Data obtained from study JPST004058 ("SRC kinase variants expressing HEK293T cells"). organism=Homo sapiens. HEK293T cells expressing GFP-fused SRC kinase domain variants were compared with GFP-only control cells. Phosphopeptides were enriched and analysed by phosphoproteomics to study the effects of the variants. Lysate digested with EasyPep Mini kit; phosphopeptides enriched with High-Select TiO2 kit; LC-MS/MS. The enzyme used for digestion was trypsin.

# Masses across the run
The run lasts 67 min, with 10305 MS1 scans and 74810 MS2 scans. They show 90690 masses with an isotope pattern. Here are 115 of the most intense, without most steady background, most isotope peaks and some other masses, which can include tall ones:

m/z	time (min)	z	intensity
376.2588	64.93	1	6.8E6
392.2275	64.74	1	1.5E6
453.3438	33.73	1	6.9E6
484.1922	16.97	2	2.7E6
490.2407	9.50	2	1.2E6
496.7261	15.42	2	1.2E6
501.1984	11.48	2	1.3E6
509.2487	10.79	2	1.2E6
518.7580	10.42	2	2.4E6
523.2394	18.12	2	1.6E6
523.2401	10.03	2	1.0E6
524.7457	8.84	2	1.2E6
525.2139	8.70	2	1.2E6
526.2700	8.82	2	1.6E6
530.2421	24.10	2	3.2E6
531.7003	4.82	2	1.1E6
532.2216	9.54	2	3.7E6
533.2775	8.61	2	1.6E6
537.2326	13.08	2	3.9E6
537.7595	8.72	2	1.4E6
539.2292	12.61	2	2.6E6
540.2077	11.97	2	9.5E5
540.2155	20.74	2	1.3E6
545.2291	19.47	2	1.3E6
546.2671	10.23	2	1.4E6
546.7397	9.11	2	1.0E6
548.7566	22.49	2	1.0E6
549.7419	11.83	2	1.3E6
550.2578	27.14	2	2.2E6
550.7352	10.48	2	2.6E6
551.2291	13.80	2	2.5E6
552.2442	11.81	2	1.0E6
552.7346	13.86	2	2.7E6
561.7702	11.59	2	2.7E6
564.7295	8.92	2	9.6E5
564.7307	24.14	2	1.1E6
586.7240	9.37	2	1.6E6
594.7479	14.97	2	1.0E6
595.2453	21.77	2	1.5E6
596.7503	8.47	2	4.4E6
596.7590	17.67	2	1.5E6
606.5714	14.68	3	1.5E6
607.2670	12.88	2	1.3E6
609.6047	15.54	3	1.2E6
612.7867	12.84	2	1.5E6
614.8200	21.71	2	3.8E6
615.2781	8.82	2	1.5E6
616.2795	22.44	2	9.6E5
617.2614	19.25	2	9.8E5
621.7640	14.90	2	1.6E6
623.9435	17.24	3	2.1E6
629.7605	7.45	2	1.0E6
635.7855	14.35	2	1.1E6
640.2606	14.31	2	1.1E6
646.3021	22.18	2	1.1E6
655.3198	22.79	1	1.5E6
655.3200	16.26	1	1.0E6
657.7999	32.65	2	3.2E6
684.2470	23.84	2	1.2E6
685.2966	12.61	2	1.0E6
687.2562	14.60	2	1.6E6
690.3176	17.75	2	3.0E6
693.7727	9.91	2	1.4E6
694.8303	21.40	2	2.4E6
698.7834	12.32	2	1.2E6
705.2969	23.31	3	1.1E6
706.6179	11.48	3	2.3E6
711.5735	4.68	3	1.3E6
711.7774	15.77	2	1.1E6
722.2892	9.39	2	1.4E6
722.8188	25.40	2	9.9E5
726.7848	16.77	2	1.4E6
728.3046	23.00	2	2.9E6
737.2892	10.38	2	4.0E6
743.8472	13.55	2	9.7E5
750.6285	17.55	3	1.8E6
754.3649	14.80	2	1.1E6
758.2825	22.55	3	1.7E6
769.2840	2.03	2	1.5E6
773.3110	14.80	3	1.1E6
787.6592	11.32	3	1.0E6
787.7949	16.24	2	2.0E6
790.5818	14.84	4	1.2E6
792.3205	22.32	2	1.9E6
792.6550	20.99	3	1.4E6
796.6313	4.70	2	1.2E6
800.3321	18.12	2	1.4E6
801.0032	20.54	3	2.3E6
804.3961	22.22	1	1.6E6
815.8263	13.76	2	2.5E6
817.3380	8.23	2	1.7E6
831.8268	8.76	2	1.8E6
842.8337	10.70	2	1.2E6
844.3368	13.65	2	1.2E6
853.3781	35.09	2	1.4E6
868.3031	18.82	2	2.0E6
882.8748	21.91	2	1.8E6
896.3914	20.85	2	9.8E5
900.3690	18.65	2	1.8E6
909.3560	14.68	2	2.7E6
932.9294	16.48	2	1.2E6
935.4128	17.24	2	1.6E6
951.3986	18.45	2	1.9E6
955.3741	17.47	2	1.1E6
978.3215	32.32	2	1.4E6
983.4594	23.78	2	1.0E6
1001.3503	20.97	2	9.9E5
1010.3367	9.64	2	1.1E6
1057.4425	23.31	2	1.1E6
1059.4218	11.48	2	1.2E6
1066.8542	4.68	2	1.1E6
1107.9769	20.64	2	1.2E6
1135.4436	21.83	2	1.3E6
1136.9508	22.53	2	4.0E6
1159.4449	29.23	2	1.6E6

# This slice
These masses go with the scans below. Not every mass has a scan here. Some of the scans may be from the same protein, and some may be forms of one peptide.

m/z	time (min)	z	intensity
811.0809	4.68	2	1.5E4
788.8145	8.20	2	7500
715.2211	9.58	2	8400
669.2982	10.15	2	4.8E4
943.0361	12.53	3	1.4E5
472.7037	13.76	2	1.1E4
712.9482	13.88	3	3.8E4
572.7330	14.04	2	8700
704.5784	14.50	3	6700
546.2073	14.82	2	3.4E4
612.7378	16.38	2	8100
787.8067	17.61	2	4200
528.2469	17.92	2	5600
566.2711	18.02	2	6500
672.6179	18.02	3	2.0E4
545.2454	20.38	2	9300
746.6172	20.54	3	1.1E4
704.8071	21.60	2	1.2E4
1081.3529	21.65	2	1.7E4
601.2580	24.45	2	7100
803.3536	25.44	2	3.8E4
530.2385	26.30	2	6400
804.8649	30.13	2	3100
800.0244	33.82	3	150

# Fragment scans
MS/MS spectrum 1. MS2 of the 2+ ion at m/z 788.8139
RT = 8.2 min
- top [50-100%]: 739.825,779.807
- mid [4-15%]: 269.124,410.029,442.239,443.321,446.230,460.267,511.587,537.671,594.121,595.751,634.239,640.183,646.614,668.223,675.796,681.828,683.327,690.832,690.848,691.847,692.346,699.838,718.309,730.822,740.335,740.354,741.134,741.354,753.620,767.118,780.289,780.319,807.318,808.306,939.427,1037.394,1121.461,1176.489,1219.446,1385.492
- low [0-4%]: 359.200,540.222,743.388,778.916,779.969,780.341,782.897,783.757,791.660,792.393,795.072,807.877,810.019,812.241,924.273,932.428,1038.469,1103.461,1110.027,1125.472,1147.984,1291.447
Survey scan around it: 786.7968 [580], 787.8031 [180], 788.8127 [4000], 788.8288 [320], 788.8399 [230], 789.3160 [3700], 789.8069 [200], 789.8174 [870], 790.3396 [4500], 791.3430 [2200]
Best hit: ERPS(ph)SREDT(ph)PSR
Probability: 0.40
Alternatives: ERPSS(ph)REDT(ph)PSR (confidence 0.30); ERPS(ph)SREDTPS(ph)R (confidence 0.10); ERPSS(ph)REDTPS(ph)R (confidence 0.10)
These differ only in where the modification sits.
From: Tight junction protein 2 (TJP2, Q9UDY2)
Explained peaks for the leading candidate: 269.124 is b2-NH3; 359.200 is y3; 442.239 is y4-H3PO4; 540.222 is y4; 739.825 is p-H3PO4(2+); 779.807 is p-H2O(2+); 780.289 is p-NH3(2+); 939.427 is b8-H3PO4; 1037.394 is b8; 1291.447 is y10; 1385.492 is b11-NH3

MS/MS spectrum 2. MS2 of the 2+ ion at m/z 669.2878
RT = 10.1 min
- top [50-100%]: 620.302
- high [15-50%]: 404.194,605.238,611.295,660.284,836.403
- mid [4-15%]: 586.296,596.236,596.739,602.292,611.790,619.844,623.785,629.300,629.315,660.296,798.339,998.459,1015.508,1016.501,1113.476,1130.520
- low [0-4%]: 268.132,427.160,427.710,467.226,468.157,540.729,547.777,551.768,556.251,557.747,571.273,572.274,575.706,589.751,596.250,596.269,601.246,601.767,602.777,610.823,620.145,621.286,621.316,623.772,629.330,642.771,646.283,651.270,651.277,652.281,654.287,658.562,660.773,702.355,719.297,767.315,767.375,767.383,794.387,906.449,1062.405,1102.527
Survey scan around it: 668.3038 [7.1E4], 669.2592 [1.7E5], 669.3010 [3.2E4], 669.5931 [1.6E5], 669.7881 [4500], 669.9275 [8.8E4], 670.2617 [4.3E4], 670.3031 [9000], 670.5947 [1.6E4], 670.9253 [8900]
Best hit: HSDSIARS(ph)PC(cam)K
Probability: 0.99
From: Serine/arginine-rich splicing factor 12 (SRSF12, Q8WXF0)
Explained peaks: 404.194 is y3; 427.160 is b4; 467.226 is b9-H3PO4(2+); 551.768 is y10-H3PO4(2+); 596.236 is b10(2+); 620.302 is p-H3PO4(2+); 629.315 is y5-H3PO4; 660.284 is p-H2O(2+); 660.773 is p-NH3(2+); 767.383 is b7; 798.339 is y6; 836.403 is b8-H3PO4; 998.459 is y8; 1015.508 is y9-H3PO4; 1102.527 is y10-H3PO4; 1113.476 is y9

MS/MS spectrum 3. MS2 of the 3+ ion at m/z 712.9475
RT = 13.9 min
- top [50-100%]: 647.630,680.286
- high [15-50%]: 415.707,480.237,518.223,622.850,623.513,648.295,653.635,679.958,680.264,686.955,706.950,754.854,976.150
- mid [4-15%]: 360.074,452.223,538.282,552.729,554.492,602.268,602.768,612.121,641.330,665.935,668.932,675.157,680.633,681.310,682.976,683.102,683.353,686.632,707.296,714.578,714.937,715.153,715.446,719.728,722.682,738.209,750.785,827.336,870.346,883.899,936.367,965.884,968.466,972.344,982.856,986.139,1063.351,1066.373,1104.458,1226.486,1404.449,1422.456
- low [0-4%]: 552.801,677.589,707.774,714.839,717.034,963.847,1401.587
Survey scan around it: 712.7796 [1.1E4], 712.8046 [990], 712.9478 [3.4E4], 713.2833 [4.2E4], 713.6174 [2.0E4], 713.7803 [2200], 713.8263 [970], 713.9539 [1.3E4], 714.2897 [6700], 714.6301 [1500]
Best hit: AS(ph)VRGSS(ph)EEDEDARTPDR
Probability: 0.40
Alternatives: ASVRGS(ph)S(ph)EEDEDARTPDR (confidence 0.30); AS(ph)VRGS(ph)SEEDEDARTPDR (confidence 0.15)
These differ only in where the modification sits.
From: LEM domain-containing protein 2 (LEMD2, Q8NC56)
Explained peaks for the leading candidate: 415.707 is y7(2+); 480.237 is y8(2+); 602.268 is y10(2+); 602.768 is y10(2+) M+1; 680.286 is p-H3PO4(3+); 706.950 is p-H2O(3+); 707.296 is b7-H3PO4; 1063.351 is b9; 1401.587 is y12-H3PO4; 1404.449 is b12-H2O; 1422.456 is b12

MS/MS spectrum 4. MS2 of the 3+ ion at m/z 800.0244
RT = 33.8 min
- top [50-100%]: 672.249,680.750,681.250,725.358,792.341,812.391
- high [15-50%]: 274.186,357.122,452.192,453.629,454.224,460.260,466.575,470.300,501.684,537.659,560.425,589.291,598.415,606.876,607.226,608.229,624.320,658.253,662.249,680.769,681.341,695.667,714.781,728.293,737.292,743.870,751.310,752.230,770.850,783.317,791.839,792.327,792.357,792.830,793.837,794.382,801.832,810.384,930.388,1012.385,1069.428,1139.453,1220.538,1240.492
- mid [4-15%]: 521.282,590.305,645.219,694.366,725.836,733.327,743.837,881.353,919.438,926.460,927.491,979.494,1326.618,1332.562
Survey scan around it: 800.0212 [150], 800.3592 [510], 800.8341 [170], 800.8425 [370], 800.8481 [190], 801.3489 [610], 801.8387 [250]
Best hit: DGVNKDY(ph)EETELISTTANYR
Probability: 0.75
Alternatives: DGVNKDYEET(ph)ELISTTANYR (confidence 0.10)
These differ only in where the modification sits.
From: Protein Red (IK, Q13123)
Explained peaks for the leading candidate: 607.226 is b10-H2O(2+); 680.750 is b11(2+); 681.250 is b11(2+) M+1; 725.358 is y6; 728.293 is b12-H2O(2+); 737.292 is b12(2+); 793.837 is b13(2+); 794.382 is y7-H2O; 812.391 is y7

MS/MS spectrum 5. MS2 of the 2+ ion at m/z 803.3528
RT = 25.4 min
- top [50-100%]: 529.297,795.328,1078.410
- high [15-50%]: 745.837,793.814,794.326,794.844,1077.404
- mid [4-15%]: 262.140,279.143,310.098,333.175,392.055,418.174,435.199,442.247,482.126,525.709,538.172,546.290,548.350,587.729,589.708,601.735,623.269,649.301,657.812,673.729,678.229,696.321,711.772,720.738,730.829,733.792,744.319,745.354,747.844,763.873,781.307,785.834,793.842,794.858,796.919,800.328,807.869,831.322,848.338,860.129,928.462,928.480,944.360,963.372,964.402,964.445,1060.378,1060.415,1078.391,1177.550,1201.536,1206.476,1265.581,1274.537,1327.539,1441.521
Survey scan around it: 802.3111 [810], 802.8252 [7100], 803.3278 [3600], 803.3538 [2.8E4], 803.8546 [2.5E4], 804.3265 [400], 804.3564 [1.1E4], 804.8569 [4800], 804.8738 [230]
Best hit: DRYY(ph)GINDPVADK
Probability: 0.85
Alternatives: DRY(ph)YGINDPVADK (confidence 0.10)
These differ only in where the modification sits.
From: Pre-mRNA-splicing factor RBM22 (RBM22, Q9NW64)
Explained peaks for the leading candidate: 262.140 is y2; 333.175 is y3; 418.174 is b3-NH3; 435.199 is b3; 529.297 is y5; 587.729 is b9(2+); 678.229 is b4; 745.837 is y12(2+); 794.844 is p-NH3(2+); 848.338 is b6; 928.480 is y9; 944.360 is b7-H2O; 1060.378 is b8-NH3; 1077.404 is b8; 1327.539 is b11-NH3

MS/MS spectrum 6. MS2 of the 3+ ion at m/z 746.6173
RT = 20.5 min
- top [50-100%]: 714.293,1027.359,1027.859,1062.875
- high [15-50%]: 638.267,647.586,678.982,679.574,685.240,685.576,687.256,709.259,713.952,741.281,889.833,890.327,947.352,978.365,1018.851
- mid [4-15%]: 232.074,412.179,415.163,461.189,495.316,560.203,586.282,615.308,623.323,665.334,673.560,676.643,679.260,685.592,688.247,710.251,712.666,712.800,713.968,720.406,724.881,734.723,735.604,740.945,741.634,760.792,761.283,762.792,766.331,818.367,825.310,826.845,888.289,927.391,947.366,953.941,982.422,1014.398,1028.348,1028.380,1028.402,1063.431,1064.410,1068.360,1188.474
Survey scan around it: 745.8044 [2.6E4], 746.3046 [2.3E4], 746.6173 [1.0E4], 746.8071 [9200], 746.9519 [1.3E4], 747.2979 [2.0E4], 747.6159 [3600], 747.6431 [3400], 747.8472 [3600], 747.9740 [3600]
Best hit: IAC(cam)DEEFS(ph)DSEDEGEGGRR
Probability: 0.50
Alternatives: IAC(cam)DEEFSDS(ph)EDEGEGGRR (confidence 0.35)
These differ only in where the modification sits.
From: Histone deacetylase 2 (HDAC2, Q92769)
Explained peaks for the leading candidate: 638.267 is y12-H3PO4(2+); 685.240 is y17(3+); 685.576 is y17(3+) M+1; 687.256 is y12(2+); 713.952 is p-H3PO4(3+); 714.293 is p-H3PO4(3+) M+1; 740.945 is p-NH3(3+); 741.281 is p-NH3(3+) M+1; 760.792 is y13(2+); 825.310 is y14(2+); 889.833 is y15(2+); 890.327 is y15(2+) M+1; 947.352 is y16(2+); 978.365 is y17-H3PO4(2+); 1018.851 is y17-NH3(2+); 1027.359 is y17(2+); 1027.859 is y17(2+) M+1; 1062.875 is y18(2+); 1188.474 is y11-H2O

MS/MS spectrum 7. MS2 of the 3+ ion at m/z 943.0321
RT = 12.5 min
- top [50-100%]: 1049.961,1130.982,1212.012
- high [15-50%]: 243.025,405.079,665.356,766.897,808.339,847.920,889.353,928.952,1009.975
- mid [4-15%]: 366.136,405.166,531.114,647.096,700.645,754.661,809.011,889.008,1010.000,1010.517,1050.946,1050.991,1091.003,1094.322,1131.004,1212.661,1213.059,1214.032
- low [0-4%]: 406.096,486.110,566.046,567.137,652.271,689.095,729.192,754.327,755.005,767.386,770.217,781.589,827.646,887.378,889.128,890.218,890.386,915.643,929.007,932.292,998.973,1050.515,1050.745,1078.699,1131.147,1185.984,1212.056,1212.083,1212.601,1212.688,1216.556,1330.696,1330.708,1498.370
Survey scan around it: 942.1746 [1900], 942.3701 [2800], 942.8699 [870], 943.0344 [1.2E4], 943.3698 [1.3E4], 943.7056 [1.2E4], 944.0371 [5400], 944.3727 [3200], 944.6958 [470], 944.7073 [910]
Best hit: no confident match

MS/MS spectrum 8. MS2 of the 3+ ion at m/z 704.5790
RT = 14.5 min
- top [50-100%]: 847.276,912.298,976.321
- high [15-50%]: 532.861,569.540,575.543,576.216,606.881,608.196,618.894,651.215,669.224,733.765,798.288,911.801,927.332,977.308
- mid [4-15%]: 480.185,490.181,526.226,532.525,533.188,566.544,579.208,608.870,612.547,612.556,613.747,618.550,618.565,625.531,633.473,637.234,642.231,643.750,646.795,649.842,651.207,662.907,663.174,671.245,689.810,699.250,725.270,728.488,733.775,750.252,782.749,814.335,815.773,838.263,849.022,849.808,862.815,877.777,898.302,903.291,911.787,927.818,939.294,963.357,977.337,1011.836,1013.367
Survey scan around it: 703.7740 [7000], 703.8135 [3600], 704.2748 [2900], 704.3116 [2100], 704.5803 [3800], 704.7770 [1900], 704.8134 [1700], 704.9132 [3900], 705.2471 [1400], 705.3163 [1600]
Best hit: RQY(ph)HESEEES(ph)EEEEAA
Probability: 0.50
Alternatives: RQYHES(ph)EEES(ph)EEEEAA (confidence 0.20); RQY(ph)HES(ph)EEESEEEEAA (confidence 0.20)
These differ only in where the modification sits.
From: Probable RNA-binding protein EIF1AD (EIF1AD, Q8N9N8)
Explained peaks for the leading candidate: 733.765 is b11-H3PO4(2+); 782.749 is b11(2+); 798.288 is b12-H3PO4(2+); 838.263 is b12-H2O(2+); 847.276 is b12(2+); 862.815 is b13-H3PO4(2+); 903.291 is b13-NH3(2+); 911.801 is b13(2+); 927.332 is b14-H3PO4(2+); 976.321 is b14(2+); 1011.836 is b15(2+)

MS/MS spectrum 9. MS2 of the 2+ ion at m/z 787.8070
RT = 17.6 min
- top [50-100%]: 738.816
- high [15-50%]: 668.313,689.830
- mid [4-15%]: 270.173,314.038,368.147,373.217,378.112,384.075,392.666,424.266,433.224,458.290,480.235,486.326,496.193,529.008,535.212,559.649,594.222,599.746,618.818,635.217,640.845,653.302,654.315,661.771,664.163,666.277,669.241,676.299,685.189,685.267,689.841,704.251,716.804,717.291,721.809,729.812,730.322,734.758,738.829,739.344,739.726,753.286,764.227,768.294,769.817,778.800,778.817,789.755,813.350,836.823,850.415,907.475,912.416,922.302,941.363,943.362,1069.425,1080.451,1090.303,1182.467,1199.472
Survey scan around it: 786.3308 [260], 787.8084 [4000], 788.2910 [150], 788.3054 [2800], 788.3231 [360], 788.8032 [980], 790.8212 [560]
Best hit: RS(ph)ATS(ph)TSAS(ph)PTLR
Probability: 0.20
Alternatives: RSAT(ph)S(ph)TSAS(ph)PTLR (confidence 0.05); something else (confidence 0.75)
These differ only in where the modification sits.
From: Auxilin (DNAJC6, O75061), if the peptide is right
Explained peaks for the leading candidate: 378.112 is b3-NH3; 496.193 is b4; 653.302 is y5; 738.816 is p-H3PO4(2+); 753.286 is b7-H3PO4; 764.227 is b6; 778.800 is p-H2O(2+); 912.416 is y8; 922.302 is b8

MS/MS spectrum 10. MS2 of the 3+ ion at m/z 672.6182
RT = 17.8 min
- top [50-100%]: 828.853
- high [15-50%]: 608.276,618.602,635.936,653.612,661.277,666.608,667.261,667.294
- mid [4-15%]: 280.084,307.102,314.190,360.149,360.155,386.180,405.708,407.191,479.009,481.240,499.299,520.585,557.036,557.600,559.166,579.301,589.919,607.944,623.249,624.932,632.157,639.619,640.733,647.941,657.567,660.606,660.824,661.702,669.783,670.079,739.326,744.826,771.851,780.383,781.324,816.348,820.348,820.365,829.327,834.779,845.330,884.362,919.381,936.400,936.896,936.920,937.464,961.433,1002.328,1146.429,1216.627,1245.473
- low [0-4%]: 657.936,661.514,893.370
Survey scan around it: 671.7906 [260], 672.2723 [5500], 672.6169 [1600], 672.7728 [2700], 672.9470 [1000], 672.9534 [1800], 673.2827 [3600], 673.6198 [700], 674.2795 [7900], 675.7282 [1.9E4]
Best hit: GSSQPNLSTSHSEQEY(ph)GK
Probability: 0.55
Alternatives: something else (confidence 0.45)
From: Isoform 2 of Epsin-2 (EPN2, O95208-2) (or a close relative), if the peptide is right
Explained peaks: 360.149 is b4; 623.249 is y10(2+); 653.612 is y17(3+); 666.608 is p-H2O(3+); 667.294 is b7-NH3; 820.348 is y14-NH3(2+); 828.853 is y14(2+); 884.362 is y15-NH3(2+); 936.400 is y16(2+); 936.896 is y16(2+) M+1; 1245.473 is y10

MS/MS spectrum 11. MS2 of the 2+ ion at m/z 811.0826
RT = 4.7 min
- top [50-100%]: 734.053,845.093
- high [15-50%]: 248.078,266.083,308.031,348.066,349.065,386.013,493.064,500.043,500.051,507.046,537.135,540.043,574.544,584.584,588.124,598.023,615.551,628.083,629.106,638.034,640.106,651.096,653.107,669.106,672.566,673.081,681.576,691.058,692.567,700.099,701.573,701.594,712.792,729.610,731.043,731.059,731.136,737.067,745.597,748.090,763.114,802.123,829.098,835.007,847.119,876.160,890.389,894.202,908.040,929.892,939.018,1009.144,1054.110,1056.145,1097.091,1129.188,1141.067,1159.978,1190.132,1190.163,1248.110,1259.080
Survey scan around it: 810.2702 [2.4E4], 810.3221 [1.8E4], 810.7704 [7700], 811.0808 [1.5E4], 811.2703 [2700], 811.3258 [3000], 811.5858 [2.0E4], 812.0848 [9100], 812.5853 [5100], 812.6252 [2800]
Best hit: unknown

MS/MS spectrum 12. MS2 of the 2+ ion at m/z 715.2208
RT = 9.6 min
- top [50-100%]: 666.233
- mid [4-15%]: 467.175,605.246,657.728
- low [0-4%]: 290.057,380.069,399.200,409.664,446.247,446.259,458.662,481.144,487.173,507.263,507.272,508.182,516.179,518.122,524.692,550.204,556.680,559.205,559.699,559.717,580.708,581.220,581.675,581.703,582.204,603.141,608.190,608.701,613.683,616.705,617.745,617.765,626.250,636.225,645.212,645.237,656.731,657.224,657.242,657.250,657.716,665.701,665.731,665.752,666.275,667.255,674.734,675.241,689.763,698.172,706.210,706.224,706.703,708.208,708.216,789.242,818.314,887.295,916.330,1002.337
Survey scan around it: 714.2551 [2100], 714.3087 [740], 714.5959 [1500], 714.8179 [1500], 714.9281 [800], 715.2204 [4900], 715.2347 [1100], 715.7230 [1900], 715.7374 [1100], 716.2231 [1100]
Best hit: (ac)-GDS(ph)DDEY(ph)DRR
Probability: 0.99
From: Serrate RNA effector molecule homolog (SRRT, Q9BXP5)
Explained peaks: 409.664 is y5(2+); 446.247 is y3; 458.662 is y6-NH3(2+); 467.175 is y6(2+); 516.179 is y7-NH3(2+); 524.692 is y7(2+); 559.205 is y8-H3PO4(2+); 608.190 is y8(2+); 616.705 is y9-H3PO4(2+); 665.701 is y9(2+); 666.233 is p-H3PO4(2+); 706.210 is p-H2O(2+); 706.703 is p-NH3(2+); 818.314 is y5; 916.330 is y6-NH3

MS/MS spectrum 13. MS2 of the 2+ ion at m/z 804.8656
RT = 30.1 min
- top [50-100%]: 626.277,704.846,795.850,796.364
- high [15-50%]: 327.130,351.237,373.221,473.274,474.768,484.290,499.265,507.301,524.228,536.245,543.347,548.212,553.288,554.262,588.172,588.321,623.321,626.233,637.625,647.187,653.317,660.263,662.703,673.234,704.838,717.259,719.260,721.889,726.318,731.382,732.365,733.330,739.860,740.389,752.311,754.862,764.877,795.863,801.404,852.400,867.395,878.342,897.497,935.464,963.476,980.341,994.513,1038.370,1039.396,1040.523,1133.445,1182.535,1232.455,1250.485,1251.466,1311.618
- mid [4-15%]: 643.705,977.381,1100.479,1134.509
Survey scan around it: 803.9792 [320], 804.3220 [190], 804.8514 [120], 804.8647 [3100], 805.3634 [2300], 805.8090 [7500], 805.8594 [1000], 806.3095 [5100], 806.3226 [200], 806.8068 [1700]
Best hit: ERYSY(ph)VC(cam)PDLVK
Probability: 0.80
Alternatives: ERYS(ph)YVC(cam)PDLVK (confidence 0.05); something else (confidence 0.15)
These differ only in where the modification sits.
From: Actin-related protein 3 (ACTR3, P61158)
Explained peaks for the leading candidate: 536.245 is b4; 731.382 is y6; 795.850 is p-H2O(2+); 878.342 is b6; 1038.370 is b7; 1232.455 is b9-H2O

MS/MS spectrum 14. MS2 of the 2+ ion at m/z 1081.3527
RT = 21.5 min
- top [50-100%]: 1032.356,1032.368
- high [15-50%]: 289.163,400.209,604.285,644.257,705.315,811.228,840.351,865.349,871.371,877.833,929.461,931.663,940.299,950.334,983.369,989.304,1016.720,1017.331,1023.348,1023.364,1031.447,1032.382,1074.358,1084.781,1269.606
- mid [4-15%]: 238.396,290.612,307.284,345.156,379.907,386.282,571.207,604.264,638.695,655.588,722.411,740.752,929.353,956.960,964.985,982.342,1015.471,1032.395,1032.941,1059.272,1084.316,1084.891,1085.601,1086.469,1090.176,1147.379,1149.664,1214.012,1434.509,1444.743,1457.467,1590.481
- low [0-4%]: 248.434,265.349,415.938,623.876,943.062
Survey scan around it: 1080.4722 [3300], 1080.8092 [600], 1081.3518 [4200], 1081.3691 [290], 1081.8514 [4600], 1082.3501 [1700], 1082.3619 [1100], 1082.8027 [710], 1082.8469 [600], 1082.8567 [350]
Best hit: IAC(cam)DEEFS(ph)DS(ph)EDEGEGGR
Probability: 0.90
From: Histone deacetylase 2 (HDAC2, Q92769)
Explained peaks: 289.163 is y3; 345.156 is b3; 571.207 is b5-H2O; 604.264 is y6; 865.349 is b7; 940.299 is y16-H3PO4(2+); 989.304 is y16(2+); 1032.356 is b8; 1032.368 is p-H3PO4(2+); 1032.382 is y10-H3PO4; 1147.379 is b9

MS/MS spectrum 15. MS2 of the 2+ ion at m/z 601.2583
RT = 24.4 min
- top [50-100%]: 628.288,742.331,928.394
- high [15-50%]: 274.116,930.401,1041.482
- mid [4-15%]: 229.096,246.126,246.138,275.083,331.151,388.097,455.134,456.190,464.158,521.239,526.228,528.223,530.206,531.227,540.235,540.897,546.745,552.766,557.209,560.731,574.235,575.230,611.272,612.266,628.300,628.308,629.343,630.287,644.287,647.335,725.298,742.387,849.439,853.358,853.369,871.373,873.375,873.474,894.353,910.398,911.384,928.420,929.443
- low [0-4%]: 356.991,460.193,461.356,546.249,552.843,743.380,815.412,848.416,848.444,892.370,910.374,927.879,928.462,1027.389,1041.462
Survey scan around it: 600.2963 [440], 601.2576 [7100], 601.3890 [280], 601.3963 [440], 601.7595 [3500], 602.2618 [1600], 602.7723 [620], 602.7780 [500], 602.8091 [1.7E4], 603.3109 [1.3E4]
Best hit: C(cam)LGENPY(ph)IR
Probability: 0.99
From: Pre-mRNA-splicing factor RBM22 (RBM22, Q9NW64)
Explained peaks: 246.126 is a2; 455.134 is internal-NPY(ph); 456.190 is y7-NH3(2+); 460.193 is b4; 521.239 is y8(2+); 531.227 is y3; 557.209 is b5-NH3; 574.235 is b5; 628.288 is y4; 725.298 is y5-NH3; 742.331 is y5; 853.358 is y6-H2O; 871.373 is y6; 910.374 is y7-H2O; 928.394 is y7; 1027.389 is b8; 1041.482 is y8

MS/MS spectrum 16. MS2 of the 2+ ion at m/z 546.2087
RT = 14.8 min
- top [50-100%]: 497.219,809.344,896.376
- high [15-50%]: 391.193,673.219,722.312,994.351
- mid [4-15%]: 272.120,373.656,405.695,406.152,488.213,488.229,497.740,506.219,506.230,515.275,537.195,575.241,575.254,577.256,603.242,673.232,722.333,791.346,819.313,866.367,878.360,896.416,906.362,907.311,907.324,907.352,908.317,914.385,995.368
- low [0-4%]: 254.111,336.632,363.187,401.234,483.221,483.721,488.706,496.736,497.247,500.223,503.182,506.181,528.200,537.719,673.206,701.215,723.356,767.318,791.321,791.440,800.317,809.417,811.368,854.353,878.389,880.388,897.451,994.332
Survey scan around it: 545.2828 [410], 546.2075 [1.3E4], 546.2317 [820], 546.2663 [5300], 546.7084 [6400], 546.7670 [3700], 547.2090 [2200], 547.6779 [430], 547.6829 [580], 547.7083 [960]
Best hit: PSSFS(ph)DSER
Probability: 0.99
From: LEM domain-containing protein 2 (LEMD2, Q8NC56)
Explained peaks: 254.111 is b3-H2O; 272.120 is b3; 391.193 is y3; 488.213 is b5-H3PO4; 497.219 is p-H3PO4(2+); 506.219 is y4; 537.195 is p-H2O(2+); 575.241 is y5-H3PO4; 603.242 is b6-H3PO4; 673.219 is y5; 701.215 is b6; 722.312 is y6-H3PO4; 809.344 is y7-H3PO4; 819.313 is b8-H3PO4; 896.376 is y8-H3PO4; 907.324 is y7; 994.351 is y8

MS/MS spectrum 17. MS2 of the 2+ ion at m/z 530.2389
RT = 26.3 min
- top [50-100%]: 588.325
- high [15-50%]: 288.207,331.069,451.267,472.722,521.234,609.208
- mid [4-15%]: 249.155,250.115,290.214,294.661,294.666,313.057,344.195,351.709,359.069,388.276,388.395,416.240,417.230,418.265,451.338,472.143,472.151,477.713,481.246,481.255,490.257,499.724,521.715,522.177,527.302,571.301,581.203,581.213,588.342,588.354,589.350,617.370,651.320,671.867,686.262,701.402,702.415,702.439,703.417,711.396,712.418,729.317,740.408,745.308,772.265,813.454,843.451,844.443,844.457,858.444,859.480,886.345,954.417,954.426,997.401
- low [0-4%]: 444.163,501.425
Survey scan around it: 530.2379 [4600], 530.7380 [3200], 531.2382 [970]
Best hit: DY(ph)LHYIR
Probability: 0.99
From: Small ribosomal subunit protein uS17 (RPS11, P62280)
Explained peaks: 288.207 is y2; 294.666 is y4(2+); 331.069 is a2; 359.069 is b2; 451.267 is y3; 472.151 is b3; 472.722 is y6(2+); 481.246 is p-H3PO4(2+); 521.234 is p-H2O(2+); 521.715 is p-NH3(2+); 571.301 is y4-NH3; 581.213 is a4; 588.325 is y4; 609.208 is b4; 701.402 is y5; 772.265 is b5

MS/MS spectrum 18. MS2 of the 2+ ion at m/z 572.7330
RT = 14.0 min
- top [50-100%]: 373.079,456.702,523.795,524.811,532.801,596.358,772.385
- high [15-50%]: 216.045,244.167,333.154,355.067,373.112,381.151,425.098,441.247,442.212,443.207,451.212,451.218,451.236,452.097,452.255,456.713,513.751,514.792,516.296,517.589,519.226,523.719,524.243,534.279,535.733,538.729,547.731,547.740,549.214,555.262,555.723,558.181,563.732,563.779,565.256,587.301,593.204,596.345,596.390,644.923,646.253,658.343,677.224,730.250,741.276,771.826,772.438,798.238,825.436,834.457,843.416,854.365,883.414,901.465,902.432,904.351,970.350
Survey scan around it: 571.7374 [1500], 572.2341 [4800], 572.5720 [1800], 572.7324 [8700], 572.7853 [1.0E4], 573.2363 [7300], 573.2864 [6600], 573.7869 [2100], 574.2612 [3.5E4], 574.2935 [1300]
Best hit: Y(ph)ENAFQHR
Probability: 0.99
From: Protein PRR14L (PRR14L, Q5THK1)
Explained peaks: 216.045 is a1; 355.067 is b2-H2O; 373.079 is b2; 442.212 is y7-H2O(2+); 451.218 is y7(2+); 563.732 is p-H2O(2+); 587.301 is y4; 658.343 is y5; 772.385 is y6; 883.414 is y7-H2O; 970.350 is b7

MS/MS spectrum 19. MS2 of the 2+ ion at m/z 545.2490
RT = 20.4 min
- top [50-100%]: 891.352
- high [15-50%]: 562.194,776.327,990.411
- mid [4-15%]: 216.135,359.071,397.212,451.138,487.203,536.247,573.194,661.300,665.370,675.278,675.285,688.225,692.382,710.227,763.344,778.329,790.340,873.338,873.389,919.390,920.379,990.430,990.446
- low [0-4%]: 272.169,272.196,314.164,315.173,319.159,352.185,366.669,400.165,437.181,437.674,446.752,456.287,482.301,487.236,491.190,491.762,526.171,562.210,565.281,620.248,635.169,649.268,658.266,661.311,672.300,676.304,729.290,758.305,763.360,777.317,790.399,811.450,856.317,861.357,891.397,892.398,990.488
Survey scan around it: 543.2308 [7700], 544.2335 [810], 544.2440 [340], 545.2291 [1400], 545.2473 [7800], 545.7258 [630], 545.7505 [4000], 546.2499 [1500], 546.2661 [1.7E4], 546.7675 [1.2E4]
Best hit: VVDTLY(ph)DGK
Probability: 0.99
From: Tight junction protein 2 (TJP2, Q9UDY2)
Explained peaks: 319.159 is y3; 397.212 is b4-H2O; 437.181 is y7-H2O(2+); 487.203 is y8-NH3(2+); 536.247 is p-H2O(2+); 562.194 is y4; 573.194 is internal-DTLY(ph); 675.278 is y5; 758.305 is y6-H2O; 776.327 is y6; 873.338 is y7-H2O; 891.352 is y7; 990.411 is y8

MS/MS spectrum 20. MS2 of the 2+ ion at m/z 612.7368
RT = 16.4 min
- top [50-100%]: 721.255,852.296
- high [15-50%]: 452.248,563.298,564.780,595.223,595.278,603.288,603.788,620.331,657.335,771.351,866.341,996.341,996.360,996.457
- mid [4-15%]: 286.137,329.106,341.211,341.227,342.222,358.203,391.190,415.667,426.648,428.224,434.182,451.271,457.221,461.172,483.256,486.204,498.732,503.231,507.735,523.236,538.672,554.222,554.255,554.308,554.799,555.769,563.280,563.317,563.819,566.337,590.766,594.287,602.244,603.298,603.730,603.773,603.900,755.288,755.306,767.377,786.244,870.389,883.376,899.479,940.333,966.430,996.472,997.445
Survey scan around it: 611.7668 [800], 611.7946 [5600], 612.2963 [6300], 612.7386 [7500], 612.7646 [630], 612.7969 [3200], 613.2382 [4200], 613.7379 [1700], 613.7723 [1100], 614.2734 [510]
Best hit: LDGSMSY(ph)SER
Probability: 0.90
Alternatives: LDGSMS(ph)YSER (confidence 0.05)
These differ only in where the modification sits.
From: Lymphoid-specific helicase (HELLS, Q9NRZ9)
Explained peaks for the leading candidate: 286.137 is b3; 391.190 is y3; 426.648 is y6(2+); 486.204 is b5-H2O; 603.730 is p-H2O(2+); 721.255 is y5; 852.296 is y6; 996.341 is y8

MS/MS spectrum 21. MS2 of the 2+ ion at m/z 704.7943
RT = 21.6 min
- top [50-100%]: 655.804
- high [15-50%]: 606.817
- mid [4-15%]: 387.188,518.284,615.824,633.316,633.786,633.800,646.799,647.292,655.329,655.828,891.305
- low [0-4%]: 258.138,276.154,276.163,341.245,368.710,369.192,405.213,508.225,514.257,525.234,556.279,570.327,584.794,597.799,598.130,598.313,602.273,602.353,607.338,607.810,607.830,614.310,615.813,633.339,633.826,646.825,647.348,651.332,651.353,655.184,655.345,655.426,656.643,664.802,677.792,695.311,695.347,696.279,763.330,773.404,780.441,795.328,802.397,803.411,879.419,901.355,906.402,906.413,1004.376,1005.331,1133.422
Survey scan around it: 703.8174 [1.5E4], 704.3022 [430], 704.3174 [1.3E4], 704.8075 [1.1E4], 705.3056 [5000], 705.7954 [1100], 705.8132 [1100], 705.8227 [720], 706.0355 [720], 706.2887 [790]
Best hit: RLAS(ph)TS(ph)DIEEK
Probability: 0.70
Alternatives: RLAS(ph)T(ph)SDIEEK (confidence 0.30)
These differ only in where the modification sits.
From: Protein phosphatase 1 regulatory subunit 12A (PPP1R12A, O14974)
Explained peaks for the leading candidate: 276.154 is y2; 387.188 is y3-H2O; 508.225 is b4; 518.284 is y4; 633.316 is y5; 655.804 is p-H3PO4(2+); 696.279 is p-NH3(2+); 891.305 is b7; 901.355 is y7; 906.413 is b8-H3PO4; 1004.376 is b8; 1133.422 is b9

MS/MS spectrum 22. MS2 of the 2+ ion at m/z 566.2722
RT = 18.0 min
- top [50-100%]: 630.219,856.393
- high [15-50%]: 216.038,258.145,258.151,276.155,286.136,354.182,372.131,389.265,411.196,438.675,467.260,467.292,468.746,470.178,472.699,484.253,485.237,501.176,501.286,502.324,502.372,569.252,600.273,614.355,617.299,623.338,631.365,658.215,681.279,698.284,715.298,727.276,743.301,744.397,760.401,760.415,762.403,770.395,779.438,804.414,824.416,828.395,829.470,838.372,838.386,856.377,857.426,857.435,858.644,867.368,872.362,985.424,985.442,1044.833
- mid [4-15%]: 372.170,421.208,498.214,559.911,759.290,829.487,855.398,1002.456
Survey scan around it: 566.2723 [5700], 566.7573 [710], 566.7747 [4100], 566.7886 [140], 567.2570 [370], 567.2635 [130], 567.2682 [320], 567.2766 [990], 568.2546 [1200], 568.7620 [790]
Best hit: Y(ph)KEELIEK
Probability: 0.99
From: Ribosomal protein uL24-like (RPL26L1, Q9UNX3)
Explained peaks: 258.145 is y2-H2O; 276.155 is y2; 372.131 is b2; 501.176 is b3; 502.324 is y4; 630.219 is b4; 631.365 is y5; 743.301 is b5; 760.415 is y6; 828.395 is a6; 838.372 is b6-H2O; 856.393 is b6; 985.424 is b7

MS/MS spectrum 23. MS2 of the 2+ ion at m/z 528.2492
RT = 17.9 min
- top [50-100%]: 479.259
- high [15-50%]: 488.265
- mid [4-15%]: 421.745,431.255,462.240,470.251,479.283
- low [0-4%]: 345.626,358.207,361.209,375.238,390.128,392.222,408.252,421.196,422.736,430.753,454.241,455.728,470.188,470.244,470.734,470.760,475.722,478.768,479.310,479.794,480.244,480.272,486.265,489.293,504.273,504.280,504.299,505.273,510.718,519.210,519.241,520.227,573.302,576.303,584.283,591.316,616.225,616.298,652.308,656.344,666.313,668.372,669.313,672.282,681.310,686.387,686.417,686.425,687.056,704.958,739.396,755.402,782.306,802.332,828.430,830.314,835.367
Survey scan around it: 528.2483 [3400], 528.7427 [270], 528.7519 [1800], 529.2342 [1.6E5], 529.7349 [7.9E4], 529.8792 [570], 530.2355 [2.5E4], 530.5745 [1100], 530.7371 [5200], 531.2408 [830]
Best hit: DRLS(ph)ETVR
Probability: 0.99
From: Lymphoid-specific helicase (HELLS, Q9NRZ9)
Explained peaks: 358.207 is y3-NH3; 375.238 is y3; 421.745 is y7-H3PO4(2+); 454.241 is b4-H3PO4; 470.734 is y7(2+); 479.259 is p-H3PO4(2+); 486.265 is y4-H2O; 504.280 is y4; 519.241 is p-H2O(2+); 573.302 is y5-H3PO4; 686.387 is y6-H3PO4; 782.306 is b6

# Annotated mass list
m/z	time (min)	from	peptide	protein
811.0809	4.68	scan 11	unknown	-
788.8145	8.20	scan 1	ERPS(ph)SREDT(ph)PSR (site uncertain)	TJP2
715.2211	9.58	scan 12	(ac)-GDS(ph)DDEY(ph)DRR	SRRT
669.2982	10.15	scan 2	HSDSIARS(ph)PC(cam)K	SRSF12
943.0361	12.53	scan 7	unknown	-
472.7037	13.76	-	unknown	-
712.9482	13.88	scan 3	AS(ph)VRGSS(ph)EEDEDARTPDR (site uncertain)	LEMD2
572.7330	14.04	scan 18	Y(ph)ENAFQHR	PRR14L
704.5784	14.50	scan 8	RQY(ph)HESEEES(ph)EEEEAA (site uncertain)	EIF1AD
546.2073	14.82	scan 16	PSSFS(ph)DSER	LEMD2
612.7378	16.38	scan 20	LDGSMSY(ph)SER (site uncertain)	HELLS
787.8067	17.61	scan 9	RS(ph)ATS(ph)TSAS(ph)PTLR (only a guess)	DNAJC6, if the peptide is right
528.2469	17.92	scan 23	DRLS(ph)ETVR	HELLS
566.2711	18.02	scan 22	Y(ph)KEELIEK	RPL26L1
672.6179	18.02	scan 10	GSSQPNLSTSHSEQEY(ph)GK (uncertain)	EPN2 (or a close relative), if the peptide is right
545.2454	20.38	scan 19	VVDTLY(ph)DGK	TJP2
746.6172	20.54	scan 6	IAC(cam)DEEFS(ph)DSEDEGEGGRR (site uncertain)	HDAC2
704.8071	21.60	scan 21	RLAS(ph)TS(ph)DIEEK (site uncertain)	PPP1R12A
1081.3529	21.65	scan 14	IAC(cam)DEEFS(ph)DS(ph)EDEGEGGR	HDAC2
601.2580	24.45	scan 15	C(cam)LGENPY(ph)IR	RBM22
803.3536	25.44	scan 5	DRYY(ph)GINDPVADK (site uncertain)	RBM22
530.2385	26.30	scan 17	DY(ph)LHYIR	RPS11
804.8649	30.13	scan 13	ERYSY(ph)VC(cam)PDLVK (site uncertain)	ACTR3
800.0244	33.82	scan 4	DGVNKDY(ph)EETELISTTANYR (site uncertain)	IK

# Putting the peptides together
- Scans 1 and 19: 2 peptides of Tight junction protein 2 (TJP2, Q9UDY2). These scans cover residues 437-448 and 633-641 of its 1190 residues.
- Scans 3 and 16: 2 peptides of LEM domain-containing protein 2 (LEMD2, Q8NC56). These scans cover residues 133-150 and 495-503 of its 503 residues.
- Scans 5 and 15: 2 peptides of Pre-mRNA-splicing factor RBM22 (RBM22, Q9NW64). These scans cover residues 27-35 and 200-212 of its 420 residues.
- Scans 6 and 14: 2 peptides of Histone deacetylase 2 (HDAC2, Q92769). These scans cover residues 415-433 of its 488 residues.
- Scans 20 and 23: 2 peptides of Lymphoid-specific helicase (HELLS, Q9NRZ9). These scans cover residues 185-192 and 645-654 of its 838 residues.